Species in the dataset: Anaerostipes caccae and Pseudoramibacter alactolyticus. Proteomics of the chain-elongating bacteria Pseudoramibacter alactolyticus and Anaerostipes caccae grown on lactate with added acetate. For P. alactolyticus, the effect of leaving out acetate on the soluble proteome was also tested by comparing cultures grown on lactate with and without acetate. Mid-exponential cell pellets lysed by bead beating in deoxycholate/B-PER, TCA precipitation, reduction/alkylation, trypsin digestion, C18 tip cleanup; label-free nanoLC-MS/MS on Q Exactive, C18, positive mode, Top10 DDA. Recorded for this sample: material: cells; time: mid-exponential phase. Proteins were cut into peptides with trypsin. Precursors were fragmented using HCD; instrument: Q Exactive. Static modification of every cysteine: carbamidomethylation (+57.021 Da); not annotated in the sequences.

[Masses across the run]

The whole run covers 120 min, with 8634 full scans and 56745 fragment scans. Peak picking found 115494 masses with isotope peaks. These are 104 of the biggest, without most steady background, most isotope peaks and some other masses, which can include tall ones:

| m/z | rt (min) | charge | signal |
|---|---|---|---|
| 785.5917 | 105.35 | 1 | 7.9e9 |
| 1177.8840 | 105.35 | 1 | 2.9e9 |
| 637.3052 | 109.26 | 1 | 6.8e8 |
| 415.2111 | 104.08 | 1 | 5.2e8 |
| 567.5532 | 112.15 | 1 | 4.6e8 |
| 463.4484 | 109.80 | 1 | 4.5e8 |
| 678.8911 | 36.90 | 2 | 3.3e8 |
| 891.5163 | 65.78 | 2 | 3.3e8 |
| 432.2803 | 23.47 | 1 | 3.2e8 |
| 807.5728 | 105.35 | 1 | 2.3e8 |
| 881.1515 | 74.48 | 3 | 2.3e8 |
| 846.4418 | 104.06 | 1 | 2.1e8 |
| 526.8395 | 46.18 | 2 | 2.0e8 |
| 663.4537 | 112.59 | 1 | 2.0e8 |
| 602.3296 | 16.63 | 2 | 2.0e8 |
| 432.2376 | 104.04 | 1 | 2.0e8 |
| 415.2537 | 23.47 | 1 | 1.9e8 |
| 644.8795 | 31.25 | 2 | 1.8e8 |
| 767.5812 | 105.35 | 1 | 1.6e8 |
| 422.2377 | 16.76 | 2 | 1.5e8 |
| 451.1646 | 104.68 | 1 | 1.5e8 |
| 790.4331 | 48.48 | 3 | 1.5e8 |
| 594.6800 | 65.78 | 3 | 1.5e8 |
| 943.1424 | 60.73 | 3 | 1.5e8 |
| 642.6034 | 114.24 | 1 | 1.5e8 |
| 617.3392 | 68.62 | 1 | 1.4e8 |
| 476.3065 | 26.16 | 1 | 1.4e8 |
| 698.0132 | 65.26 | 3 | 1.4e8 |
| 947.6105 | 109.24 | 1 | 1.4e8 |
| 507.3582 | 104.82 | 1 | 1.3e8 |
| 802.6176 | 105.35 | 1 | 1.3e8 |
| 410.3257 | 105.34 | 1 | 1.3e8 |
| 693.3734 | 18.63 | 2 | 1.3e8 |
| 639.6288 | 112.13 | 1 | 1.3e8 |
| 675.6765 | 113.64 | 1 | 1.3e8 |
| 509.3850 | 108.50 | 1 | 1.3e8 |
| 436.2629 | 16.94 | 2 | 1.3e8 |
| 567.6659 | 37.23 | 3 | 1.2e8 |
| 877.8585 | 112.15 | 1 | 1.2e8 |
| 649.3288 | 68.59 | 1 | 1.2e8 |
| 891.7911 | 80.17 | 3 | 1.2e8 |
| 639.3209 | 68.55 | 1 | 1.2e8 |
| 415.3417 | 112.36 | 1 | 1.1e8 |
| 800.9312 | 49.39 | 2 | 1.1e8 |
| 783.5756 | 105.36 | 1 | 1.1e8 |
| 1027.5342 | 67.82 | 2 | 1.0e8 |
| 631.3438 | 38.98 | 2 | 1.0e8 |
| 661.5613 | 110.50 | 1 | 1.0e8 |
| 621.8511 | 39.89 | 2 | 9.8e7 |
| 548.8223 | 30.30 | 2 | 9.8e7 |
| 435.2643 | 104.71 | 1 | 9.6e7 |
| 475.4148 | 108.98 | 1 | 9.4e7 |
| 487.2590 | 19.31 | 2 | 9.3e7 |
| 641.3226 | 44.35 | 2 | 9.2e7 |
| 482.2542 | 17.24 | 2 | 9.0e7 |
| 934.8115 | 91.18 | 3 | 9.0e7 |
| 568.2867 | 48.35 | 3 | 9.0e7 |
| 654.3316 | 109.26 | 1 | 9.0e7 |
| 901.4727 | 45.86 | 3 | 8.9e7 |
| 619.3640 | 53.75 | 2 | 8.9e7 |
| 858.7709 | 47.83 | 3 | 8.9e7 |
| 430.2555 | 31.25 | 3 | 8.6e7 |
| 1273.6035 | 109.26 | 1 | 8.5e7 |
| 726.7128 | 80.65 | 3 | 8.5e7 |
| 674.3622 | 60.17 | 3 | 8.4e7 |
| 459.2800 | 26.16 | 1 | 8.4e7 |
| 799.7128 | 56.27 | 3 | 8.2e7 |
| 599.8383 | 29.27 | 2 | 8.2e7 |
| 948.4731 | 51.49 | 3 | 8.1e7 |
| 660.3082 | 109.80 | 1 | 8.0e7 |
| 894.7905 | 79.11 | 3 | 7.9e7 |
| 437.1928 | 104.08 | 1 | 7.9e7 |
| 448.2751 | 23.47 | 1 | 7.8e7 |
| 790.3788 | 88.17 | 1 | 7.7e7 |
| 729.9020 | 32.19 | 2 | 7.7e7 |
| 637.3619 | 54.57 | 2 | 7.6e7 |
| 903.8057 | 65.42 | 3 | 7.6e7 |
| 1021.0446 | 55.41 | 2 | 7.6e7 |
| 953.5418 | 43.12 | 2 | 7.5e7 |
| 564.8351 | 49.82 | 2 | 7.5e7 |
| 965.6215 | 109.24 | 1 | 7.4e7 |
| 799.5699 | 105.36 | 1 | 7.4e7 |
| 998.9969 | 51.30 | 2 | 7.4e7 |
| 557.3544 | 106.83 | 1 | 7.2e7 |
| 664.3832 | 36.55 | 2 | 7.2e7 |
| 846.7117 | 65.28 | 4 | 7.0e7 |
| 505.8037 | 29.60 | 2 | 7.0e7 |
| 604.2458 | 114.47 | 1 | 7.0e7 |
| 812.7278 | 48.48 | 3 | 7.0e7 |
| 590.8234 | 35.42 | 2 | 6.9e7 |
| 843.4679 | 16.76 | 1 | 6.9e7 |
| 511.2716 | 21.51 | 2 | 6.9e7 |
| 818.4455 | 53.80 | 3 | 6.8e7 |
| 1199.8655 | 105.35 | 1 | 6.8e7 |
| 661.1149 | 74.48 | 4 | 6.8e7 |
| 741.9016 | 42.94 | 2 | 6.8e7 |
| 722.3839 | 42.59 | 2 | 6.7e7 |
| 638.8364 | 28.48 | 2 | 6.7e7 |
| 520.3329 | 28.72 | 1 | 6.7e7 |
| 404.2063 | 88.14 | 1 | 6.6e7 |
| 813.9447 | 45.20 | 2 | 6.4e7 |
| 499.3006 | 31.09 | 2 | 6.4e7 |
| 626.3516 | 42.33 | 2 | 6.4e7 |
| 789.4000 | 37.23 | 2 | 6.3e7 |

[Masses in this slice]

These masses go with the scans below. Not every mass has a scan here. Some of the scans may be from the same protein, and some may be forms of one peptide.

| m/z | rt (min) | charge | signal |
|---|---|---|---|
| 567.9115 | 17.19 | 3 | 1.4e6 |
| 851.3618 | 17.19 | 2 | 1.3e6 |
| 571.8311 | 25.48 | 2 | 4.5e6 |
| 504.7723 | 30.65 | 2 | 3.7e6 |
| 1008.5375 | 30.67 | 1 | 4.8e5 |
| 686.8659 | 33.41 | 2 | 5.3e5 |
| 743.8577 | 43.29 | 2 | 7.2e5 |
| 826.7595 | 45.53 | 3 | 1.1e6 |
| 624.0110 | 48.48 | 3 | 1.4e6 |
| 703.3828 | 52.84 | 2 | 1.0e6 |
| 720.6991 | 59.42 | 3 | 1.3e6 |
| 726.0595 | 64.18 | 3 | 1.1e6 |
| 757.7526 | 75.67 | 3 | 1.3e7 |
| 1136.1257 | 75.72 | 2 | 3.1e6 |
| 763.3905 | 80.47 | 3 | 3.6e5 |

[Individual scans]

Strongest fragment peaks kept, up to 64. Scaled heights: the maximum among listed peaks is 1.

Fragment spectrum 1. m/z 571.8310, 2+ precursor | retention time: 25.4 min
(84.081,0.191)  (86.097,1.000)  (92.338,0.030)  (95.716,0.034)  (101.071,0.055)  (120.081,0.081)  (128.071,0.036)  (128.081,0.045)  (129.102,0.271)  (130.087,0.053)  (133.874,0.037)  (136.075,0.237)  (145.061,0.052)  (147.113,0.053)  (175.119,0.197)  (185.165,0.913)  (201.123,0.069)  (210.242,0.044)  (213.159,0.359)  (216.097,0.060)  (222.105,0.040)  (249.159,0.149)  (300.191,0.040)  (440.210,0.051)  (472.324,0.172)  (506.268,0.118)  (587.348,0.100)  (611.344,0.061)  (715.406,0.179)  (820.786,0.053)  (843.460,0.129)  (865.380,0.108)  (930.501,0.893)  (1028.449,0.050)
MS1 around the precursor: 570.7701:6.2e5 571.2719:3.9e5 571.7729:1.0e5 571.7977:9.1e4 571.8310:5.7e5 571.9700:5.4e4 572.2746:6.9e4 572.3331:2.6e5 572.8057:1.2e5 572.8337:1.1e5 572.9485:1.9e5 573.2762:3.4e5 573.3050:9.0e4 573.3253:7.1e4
Candidate sequences:
- LVSGAQDALIR: 99%
Explained peaks: y1 175.119 | y4 472.324 | y5 587.348 | y6 715.406 | y8 843.460 | y9 930.501 | b2 213.159 | b3 300.191 | a2 185.165 | internal-SG 145.061 | internal-SGA 216.097 | L/I immonium 86.097 | Q immonium 101.071

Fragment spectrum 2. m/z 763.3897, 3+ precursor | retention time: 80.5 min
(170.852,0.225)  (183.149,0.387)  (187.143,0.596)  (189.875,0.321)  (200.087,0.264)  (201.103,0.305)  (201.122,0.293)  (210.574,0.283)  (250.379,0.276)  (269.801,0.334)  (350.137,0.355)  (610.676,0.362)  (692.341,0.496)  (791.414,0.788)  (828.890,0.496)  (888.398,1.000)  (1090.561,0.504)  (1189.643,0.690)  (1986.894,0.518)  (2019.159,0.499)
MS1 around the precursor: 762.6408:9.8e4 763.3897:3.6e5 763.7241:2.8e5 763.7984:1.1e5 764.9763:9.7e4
Candidate sequences:
- TLTDDDINPIVDAIVSDLETK isolated at M+1: 90%
Explained peaks: y6 692.341 | y7 791.414 | y10 1090.561 | y11 1189.643 | b8 888.398 | a2 187.143

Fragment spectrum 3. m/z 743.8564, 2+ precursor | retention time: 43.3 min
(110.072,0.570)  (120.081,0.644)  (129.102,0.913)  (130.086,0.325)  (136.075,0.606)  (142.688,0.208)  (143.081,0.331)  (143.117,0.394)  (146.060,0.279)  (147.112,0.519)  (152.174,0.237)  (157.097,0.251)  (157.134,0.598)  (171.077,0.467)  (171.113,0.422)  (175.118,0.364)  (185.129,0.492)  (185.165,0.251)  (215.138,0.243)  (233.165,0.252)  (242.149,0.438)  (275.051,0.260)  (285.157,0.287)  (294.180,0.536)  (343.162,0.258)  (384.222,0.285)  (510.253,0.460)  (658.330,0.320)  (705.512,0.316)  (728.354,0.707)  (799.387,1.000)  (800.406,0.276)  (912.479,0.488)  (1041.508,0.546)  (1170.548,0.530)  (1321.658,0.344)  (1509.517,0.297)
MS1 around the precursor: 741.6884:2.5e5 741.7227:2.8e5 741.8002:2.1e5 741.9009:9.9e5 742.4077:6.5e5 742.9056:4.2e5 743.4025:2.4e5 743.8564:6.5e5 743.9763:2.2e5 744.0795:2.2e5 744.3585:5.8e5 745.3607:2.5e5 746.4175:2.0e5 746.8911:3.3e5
Candidate sequences:
- STQEELAAFTDFK: 99%
Explained peaks: y1 147.112 | y2 294.180 | y4 510.253 | y6 728.354 | y7 799.387 | y8 912.479 | y9 1041.508 | y10 1170.548 | y1-H2O 129.102 | y1-NH3 130.086 | b2-H2O 171.077 | F immonium 120.081

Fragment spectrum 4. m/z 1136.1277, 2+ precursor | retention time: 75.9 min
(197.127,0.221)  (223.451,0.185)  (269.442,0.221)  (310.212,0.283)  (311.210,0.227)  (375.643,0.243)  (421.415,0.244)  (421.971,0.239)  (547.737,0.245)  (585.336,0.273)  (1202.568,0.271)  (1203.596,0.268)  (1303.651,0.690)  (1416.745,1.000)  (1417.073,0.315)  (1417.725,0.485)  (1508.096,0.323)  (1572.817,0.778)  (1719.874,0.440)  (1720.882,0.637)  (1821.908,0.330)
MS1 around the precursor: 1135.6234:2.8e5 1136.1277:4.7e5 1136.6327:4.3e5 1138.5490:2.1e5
Candidate sequences:
- AGIPVLFGVITTENIEQAIER isolated at M+1: 60%
- anything else: 40%
Explained peaks: y11 1303.651 | y12 1416.745 | y14 1572.817 | y15 1719.874 | internal-IPV 310.212 | y15 isotope 1720.882

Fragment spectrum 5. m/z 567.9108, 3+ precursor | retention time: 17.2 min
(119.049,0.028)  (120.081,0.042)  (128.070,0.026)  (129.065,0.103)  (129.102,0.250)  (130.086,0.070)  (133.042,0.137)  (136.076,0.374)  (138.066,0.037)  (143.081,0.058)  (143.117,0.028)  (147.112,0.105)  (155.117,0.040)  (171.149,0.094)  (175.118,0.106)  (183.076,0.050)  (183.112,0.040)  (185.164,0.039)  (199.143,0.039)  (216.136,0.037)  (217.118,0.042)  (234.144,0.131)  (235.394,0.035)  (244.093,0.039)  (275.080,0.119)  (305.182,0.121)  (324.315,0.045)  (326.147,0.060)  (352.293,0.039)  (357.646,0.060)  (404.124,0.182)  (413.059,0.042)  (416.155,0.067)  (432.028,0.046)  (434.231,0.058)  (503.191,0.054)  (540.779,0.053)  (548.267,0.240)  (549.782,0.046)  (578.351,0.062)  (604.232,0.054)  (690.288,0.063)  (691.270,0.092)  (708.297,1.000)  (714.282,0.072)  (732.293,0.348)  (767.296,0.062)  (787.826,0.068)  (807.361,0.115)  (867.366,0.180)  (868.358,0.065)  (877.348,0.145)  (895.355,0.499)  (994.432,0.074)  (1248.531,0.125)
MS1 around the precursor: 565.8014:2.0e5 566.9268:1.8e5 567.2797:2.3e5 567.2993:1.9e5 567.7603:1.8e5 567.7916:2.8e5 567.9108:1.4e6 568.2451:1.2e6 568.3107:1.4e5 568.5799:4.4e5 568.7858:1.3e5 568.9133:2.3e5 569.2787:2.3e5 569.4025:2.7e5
Candidate sequences:
- GATSHYDYVCNEASK: 99%
Explained peaks: y1 147.112 | y2 234.144 | y3 305.182 | y5 548.267 | y6 708.297 | y7 807.361 | y10 1248.531 | b2 129.065 | b7 732.293 | b8 895.355 | b9 994.432 | y1-H2O 129.102 | y1-NH3 130.086 | y2-H2O 216.136 | y2-NH3 217.118 | y6-H2O 690.288 | y6-NH3 691.270 | b7-H2O 714.282 | b7-H2O++ 357.646 | b8-H2O 877.348 | a8 867.366 | internal-NE 244.093 | internal-CN 275.080 | internal-TSH 326.147 | internal-CNE 404.124 | internal-HYD 416.155 | internal-SHYD 503.191 | C(cam) immonium 133.042 | Y immonium 136.076

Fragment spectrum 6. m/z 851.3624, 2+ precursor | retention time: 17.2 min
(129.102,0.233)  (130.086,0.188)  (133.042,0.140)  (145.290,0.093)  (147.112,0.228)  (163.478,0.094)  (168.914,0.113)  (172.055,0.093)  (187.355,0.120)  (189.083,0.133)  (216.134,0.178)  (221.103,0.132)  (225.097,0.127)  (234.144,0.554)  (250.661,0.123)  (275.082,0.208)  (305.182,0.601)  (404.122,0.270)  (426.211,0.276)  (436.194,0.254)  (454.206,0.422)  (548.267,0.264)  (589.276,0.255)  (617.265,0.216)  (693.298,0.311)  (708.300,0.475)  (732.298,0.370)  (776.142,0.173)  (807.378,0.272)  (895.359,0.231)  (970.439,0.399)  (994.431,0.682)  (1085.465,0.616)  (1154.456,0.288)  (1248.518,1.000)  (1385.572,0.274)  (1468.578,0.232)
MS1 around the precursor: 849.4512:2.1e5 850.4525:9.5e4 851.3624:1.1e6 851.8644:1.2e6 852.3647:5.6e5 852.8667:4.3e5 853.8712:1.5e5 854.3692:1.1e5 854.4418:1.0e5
Same neutral mass as scan 5, in a different charge state and at about the same time. The peaks in common include scan 5's b9, y1, y2, y3, y5, y6, y7 and y10.
Candidate sequences:
- GATSHYDYVCNEASK: 99%
Explained peaks: y1 147.112 | y2 234.144 | y3 305.182 | y5 548.267 | y6 708.300 | y7 807.378 | y8 970.439 | y9 1085.465 | y10 1248.518 | y11 1385.572 | y11++ 693.298 | b5 454.206 | b6 617.265 | b7 732.298 | b8 895.359 | b9 994.431 | b10 1154.456 | b13 1468.578 | y1-H2O 129.102 | y1-NH3 130.086 | y2-H2O 216.134 | b5-H2O 436.194 | a5 426.211 | a6 589.276 | internal-SH 225.097 | internal-CN 275.082 | internal-CNE 404.122 | C(cam) immonium 133.042

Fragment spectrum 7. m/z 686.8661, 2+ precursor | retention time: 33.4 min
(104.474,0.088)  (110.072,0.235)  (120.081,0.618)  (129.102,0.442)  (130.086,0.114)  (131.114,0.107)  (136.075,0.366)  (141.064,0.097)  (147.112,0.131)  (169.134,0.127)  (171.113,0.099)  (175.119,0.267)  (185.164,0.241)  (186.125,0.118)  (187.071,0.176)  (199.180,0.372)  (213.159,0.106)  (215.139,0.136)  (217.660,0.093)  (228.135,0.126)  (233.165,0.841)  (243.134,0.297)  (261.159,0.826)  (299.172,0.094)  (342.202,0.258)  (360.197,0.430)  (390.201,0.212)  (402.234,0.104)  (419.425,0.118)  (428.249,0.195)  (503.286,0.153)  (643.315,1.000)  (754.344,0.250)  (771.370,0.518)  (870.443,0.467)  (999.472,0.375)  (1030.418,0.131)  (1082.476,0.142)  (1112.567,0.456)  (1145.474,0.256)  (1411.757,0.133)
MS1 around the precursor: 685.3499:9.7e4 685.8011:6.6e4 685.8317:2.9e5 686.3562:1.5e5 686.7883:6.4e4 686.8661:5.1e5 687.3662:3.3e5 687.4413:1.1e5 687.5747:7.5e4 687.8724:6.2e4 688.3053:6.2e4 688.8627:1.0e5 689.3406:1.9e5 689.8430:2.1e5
Candidate sequences:
- LFLEVQPADGQR: 99%
Explained peaks: y1 175.119 | y3 360.197 | y6 643.315 | y7 771.370 | y8 870.443 | y10 1112.567 | b2 261.159 | b4 503.286 | y7-NH3 754.344 | a2 233.165 | internal-AD 187.071 | internal-LE-CO 215.139 | internal-VQ 228.135 | internal-LE 243.134 | internal-LEV 342.202 | internal-FLE 390.201 | F immonium 120.081

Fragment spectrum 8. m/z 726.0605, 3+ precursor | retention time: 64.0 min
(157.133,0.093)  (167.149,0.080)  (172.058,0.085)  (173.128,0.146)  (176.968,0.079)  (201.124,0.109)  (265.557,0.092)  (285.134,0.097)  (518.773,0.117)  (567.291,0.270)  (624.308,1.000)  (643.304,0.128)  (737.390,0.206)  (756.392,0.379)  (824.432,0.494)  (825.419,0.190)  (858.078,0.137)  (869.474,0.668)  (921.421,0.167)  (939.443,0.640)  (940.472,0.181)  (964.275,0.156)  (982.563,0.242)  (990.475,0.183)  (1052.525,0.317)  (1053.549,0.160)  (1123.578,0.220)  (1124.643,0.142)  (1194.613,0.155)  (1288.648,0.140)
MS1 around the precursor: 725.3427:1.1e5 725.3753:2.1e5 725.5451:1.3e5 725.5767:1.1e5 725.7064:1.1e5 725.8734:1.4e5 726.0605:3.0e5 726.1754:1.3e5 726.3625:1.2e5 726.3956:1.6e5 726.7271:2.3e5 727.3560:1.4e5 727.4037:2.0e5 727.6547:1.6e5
Candidate sequences:
- GIDKNDIILAALDSLGYQTR: 99%
Explained peaks: y4 567.291 | y5 624.308 | y6 737.390 | y7 824.432 | y8 939.443 | y9 1052.525 | y10 1123.578 | y11 1194.613 | b6 643.304 | b7 756.392 | b8 869.474 | b9 982.563 | b11 1124.643 | internal-SL-CO 173.128 | internal-SL 201.124

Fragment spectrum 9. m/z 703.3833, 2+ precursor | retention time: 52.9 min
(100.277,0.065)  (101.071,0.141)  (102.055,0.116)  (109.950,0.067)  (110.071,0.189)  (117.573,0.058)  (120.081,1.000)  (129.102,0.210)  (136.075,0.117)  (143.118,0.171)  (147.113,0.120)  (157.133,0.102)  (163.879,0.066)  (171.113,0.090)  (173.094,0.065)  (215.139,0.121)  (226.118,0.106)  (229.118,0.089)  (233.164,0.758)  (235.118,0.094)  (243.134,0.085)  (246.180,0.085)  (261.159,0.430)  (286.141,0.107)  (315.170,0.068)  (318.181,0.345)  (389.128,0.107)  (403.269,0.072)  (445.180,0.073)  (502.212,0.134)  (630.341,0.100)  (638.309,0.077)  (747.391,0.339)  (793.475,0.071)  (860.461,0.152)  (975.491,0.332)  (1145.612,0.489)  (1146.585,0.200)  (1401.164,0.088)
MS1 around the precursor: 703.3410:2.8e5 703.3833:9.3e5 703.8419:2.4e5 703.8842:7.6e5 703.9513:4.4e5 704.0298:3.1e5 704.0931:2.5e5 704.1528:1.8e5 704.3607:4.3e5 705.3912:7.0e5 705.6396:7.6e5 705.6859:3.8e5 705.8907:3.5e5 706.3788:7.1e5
Candidate sequences:
- FLGIDISADDIVK: 99%
Explained peaks: y1 147.113 | y2 246.180 | y7 747.391 | y8 860.461 | y9 975.491 | y11 1145.612 | b2 261.159 | b3 318.181 | y1-H2O 129.102 | a2 233.164 | internal-LG-CO 143.118 | internal-LG 171.113 | internal-ID 229.118 | internal-GID 286.141 | internal-SADD 389.128 | F immonium 120.081

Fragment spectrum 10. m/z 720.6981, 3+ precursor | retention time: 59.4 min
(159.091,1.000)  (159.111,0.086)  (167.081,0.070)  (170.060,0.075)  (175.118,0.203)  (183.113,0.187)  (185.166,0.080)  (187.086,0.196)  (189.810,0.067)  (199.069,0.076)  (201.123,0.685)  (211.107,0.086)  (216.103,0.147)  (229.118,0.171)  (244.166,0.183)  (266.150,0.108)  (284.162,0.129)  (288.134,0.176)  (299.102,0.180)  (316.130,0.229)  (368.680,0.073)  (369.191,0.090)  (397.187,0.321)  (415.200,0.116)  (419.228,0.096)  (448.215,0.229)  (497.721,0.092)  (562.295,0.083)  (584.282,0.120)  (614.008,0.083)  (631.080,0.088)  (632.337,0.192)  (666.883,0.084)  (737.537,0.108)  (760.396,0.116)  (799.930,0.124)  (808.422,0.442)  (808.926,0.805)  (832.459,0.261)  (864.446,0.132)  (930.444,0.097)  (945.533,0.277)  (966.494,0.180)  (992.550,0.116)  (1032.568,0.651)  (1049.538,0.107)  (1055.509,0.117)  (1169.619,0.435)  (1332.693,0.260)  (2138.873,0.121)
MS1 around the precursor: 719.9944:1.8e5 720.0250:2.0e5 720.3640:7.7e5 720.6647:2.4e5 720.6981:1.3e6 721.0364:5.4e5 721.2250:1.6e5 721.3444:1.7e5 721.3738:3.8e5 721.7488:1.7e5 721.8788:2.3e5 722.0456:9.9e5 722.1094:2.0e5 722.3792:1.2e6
Candidate sequences:
- EVWEPSVYHSLLSALSADR isolated at M+1: 99%
Explained peaks: y1 175.118 | y4 448.215 | y6 632.337 | y8 832.459 | y9 945.533 | y10 1032.568 | y11 1169.619 | y12 1332.693 | y15++ 808.422 | b2 229.118 | b3 415.200 | y16-NH3++ 864.446 | b2-H2O 211.107 | b3-H2O 397.187 | a2 201.123 | internal-PSV-H2O 266.150 | internal-PSV 284.162 | internal-WE-CO 288.134 | internal-WE 316.130 | internal-PSVYH 584.282 | W immonium 159.091 | y15++ isotope 808.926

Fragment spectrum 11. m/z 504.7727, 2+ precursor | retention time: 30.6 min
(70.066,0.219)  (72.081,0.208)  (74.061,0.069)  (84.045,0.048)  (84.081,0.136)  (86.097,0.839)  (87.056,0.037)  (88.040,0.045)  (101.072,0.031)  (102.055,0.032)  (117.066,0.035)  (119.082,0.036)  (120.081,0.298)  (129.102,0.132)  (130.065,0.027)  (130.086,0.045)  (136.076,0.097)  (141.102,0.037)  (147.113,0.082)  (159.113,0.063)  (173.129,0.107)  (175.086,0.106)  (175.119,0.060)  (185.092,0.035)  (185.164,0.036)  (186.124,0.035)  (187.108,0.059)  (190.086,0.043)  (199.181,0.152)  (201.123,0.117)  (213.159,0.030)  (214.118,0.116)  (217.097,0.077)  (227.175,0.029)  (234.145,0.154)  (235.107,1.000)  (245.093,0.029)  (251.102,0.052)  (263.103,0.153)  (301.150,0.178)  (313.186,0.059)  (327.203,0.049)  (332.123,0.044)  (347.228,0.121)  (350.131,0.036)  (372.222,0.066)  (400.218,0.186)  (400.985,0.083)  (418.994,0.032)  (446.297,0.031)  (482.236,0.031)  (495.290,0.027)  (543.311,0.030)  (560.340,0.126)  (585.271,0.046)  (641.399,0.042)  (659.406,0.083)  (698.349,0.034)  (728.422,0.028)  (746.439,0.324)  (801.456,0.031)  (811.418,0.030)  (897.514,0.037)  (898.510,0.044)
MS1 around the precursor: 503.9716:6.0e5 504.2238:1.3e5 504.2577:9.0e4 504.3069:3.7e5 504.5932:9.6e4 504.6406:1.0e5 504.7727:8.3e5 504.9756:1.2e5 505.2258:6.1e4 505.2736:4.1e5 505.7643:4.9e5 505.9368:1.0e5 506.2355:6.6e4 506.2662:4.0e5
Candidate sequences:
- DFSVNVISK: 99%
Explained peaks: y1 147.113 | y2 234.145 | y3 347.228 | y4 446.297 | y5 560.340 | y6 659.406 | y7 746.439 | b2 263.103 | b3 350.131 | y1-H2O 129.102 | y1-NH3 130.086 | y5-NH3 543.311 | y6-H2O 641.399 | y7-H2O 728.422 | b2-H2O 245.093 | b3-H2O 332.123 | a1 88.040 | a2 235.107 | internal-SV-CO 159.113 | internal-IS-CO 173.129 | internal-VI-CO 185.164 | internal-VN-CO 186.124 | internal-SV 187.108 | internal-IS 201.123 | internal-VI 213.159 | internal-VN 214.118 | internal-SVN 301.150 | internal-VNV 313.186 | internal-NVI 327.203 | internal-SVNV 400.218 | V immonium 72.081 | K-NH3 immonium 84.081 | L/I immonium 86.097 | N immonium 87.056 | F immonium 120.081

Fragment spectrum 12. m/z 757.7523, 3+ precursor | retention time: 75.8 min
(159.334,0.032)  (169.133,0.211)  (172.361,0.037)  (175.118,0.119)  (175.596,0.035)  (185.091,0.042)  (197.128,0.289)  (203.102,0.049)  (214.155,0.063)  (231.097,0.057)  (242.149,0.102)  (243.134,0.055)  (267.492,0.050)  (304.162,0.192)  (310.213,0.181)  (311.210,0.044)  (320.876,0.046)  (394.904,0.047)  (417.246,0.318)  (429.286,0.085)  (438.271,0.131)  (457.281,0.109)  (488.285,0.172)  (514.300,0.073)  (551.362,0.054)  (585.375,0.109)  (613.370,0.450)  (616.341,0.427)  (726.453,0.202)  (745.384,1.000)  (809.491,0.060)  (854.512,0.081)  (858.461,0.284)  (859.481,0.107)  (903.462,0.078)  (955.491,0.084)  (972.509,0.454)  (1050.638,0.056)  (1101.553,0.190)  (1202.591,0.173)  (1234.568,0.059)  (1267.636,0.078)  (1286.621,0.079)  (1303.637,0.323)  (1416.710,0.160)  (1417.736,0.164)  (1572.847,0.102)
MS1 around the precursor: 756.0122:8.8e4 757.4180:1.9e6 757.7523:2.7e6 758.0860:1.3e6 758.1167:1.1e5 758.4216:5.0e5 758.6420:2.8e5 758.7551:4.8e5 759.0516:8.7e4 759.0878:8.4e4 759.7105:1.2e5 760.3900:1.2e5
Candidate sequences:
- AGIPVLFGVITTENIEQAIER isolated at M+1: 99%
Explained peaks: y1 175.118 | y2 304.162 | y3 417.246 | y4 488.285 | y5 616.341 | y6 745.384 | y7 858.461 | y8 972.509 | y9 1101.553 | y10 1202.591 | y11 1303.637 | b3 242.149 | b5 438.271 | b6 551.362 | b9 854.512 | y8-NH3 955.491 | y11-NH3 1286.621 | b11-H2O 1050.638 | a3 214.155 | internal-PV-CO 169.133 | internal-TT-H2O 185.091 | internal-PV 197.128 | internal-TT 203.102 | internal-TE 231.097 | internal-IE 243.134 | internal-IPV 310.213 | internal-PVLF 457.281 | internal-PVLFG 514.300 | internal-PVLFGV 613.370

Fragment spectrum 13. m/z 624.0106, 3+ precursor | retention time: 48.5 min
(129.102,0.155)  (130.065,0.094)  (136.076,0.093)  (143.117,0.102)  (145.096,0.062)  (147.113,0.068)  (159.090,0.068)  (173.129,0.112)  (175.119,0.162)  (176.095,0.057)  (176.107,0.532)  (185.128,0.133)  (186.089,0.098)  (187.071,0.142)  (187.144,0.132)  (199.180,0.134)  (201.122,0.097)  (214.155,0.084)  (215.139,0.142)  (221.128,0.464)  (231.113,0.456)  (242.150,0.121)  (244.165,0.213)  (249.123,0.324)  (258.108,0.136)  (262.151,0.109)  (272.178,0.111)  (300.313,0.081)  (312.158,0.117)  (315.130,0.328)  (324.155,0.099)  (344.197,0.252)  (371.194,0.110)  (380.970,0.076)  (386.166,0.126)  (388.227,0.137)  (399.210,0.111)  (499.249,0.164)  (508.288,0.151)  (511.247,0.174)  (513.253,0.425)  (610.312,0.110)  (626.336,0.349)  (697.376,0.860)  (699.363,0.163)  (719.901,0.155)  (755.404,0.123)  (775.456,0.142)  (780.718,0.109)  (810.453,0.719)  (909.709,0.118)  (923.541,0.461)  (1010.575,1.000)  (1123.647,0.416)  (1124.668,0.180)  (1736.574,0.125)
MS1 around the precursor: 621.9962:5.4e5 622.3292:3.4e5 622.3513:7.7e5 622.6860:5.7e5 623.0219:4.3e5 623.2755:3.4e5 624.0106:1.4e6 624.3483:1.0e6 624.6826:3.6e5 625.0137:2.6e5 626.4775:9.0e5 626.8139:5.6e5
Candidate sequences:
- FTLAGEQLSLIALNHSR: 99%
Explained peaks: y1 175.119 | y2 262.151 | y3 399.210 | y4 513.253 | y5 626.336 | y6 697.376 | y7 810.453 | y8 923.541 | y9 1010.575 | b2 249.123 | b2-H2O 231.113 | b3-H2O 344.197 | a2 221.128 | internal-LS-CO 173.129 | internal-LA 185.128 | internal-GE 187.071 | internal-TL-CO 187.144 | internal-LS 201.122 | internal-QL-CO 214.155 | internal-TL 215.139 | internal-QL 242.150 | internal-EQ 258.108 | internal-GEQ 315.130 | internal-EQL 371.194 | internal-AGEQ 386.166

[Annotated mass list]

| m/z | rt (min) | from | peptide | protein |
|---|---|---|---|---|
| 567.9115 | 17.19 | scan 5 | GATSHYDYVCNEASK | ribH |
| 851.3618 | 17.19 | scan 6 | GATSHYDYVCNEASK | ribH |
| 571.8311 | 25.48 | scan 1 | LVSGAQDALIR | ribH |
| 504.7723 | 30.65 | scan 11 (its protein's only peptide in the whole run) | DFSVNVISK | pgi (rests on one peptide) |
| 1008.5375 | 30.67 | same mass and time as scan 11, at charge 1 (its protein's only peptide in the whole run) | DFSVNVISK | pgi (rests on one peptide) |
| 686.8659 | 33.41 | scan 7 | LFLEVQPADGQR | pheT |
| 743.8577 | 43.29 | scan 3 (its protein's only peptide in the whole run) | STQEELAAFTDFK | DUF234 domain-containing protein (E6MFR7) (rests on one peptide) |
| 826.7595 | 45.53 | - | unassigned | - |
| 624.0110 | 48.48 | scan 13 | FTLAGEQLSLIALNHSR | pheT |
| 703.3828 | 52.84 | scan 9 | FLGIDISADDIVK | pheT |
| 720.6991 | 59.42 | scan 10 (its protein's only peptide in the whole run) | EVWEPSVYHSLLSALSADR isolated at M+1 | DUF234 domain-containing protein (E6MFR7) (rests on one peptide) |
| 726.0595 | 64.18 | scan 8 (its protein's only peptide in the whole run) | GIDKNDIILAALDSLGYQTR | ATP:glycerol 3-phosphotransferase (E6MG26) (rests on one peptide) |
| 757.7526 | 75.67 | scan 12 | AGIPVLFGVITTENIEQAIER isolated at M+1 | ribH |
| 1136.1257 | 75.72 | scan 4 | AGIPVLFGVITTENIEQAIER isolated at M+1 (uncertain) | ribH, if the peptide is right |
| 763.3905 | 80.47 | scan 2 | TLTDDDINPIVDAIVSDLETK isolated at M+1 | pheT |

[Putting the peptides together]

- Scans 1, 5, 6 and 12: 3 peptides of 6,7-dimethyl-8-ribityllumazine synthase (ribH, E6MEE5). These scans cover residues 30-40, 84-98 and 107-127 of its 154 residues. Scan 4 may belong here too.
- Scans 2, 7, 9 and 13: 4 peptides of Phenylalanine--tRNA ligase beta subunit (pheT, E6MEZ8). These scans cover residues 424-436, 441-452, 557-573 and 769-789 of its 797 residues.
- Scans 3 and 10: 2 peptides of DUF234 domain-containing protein (HMP0721_0828, E6MFR7). These scans cover residues 238-269 of its 473 residues.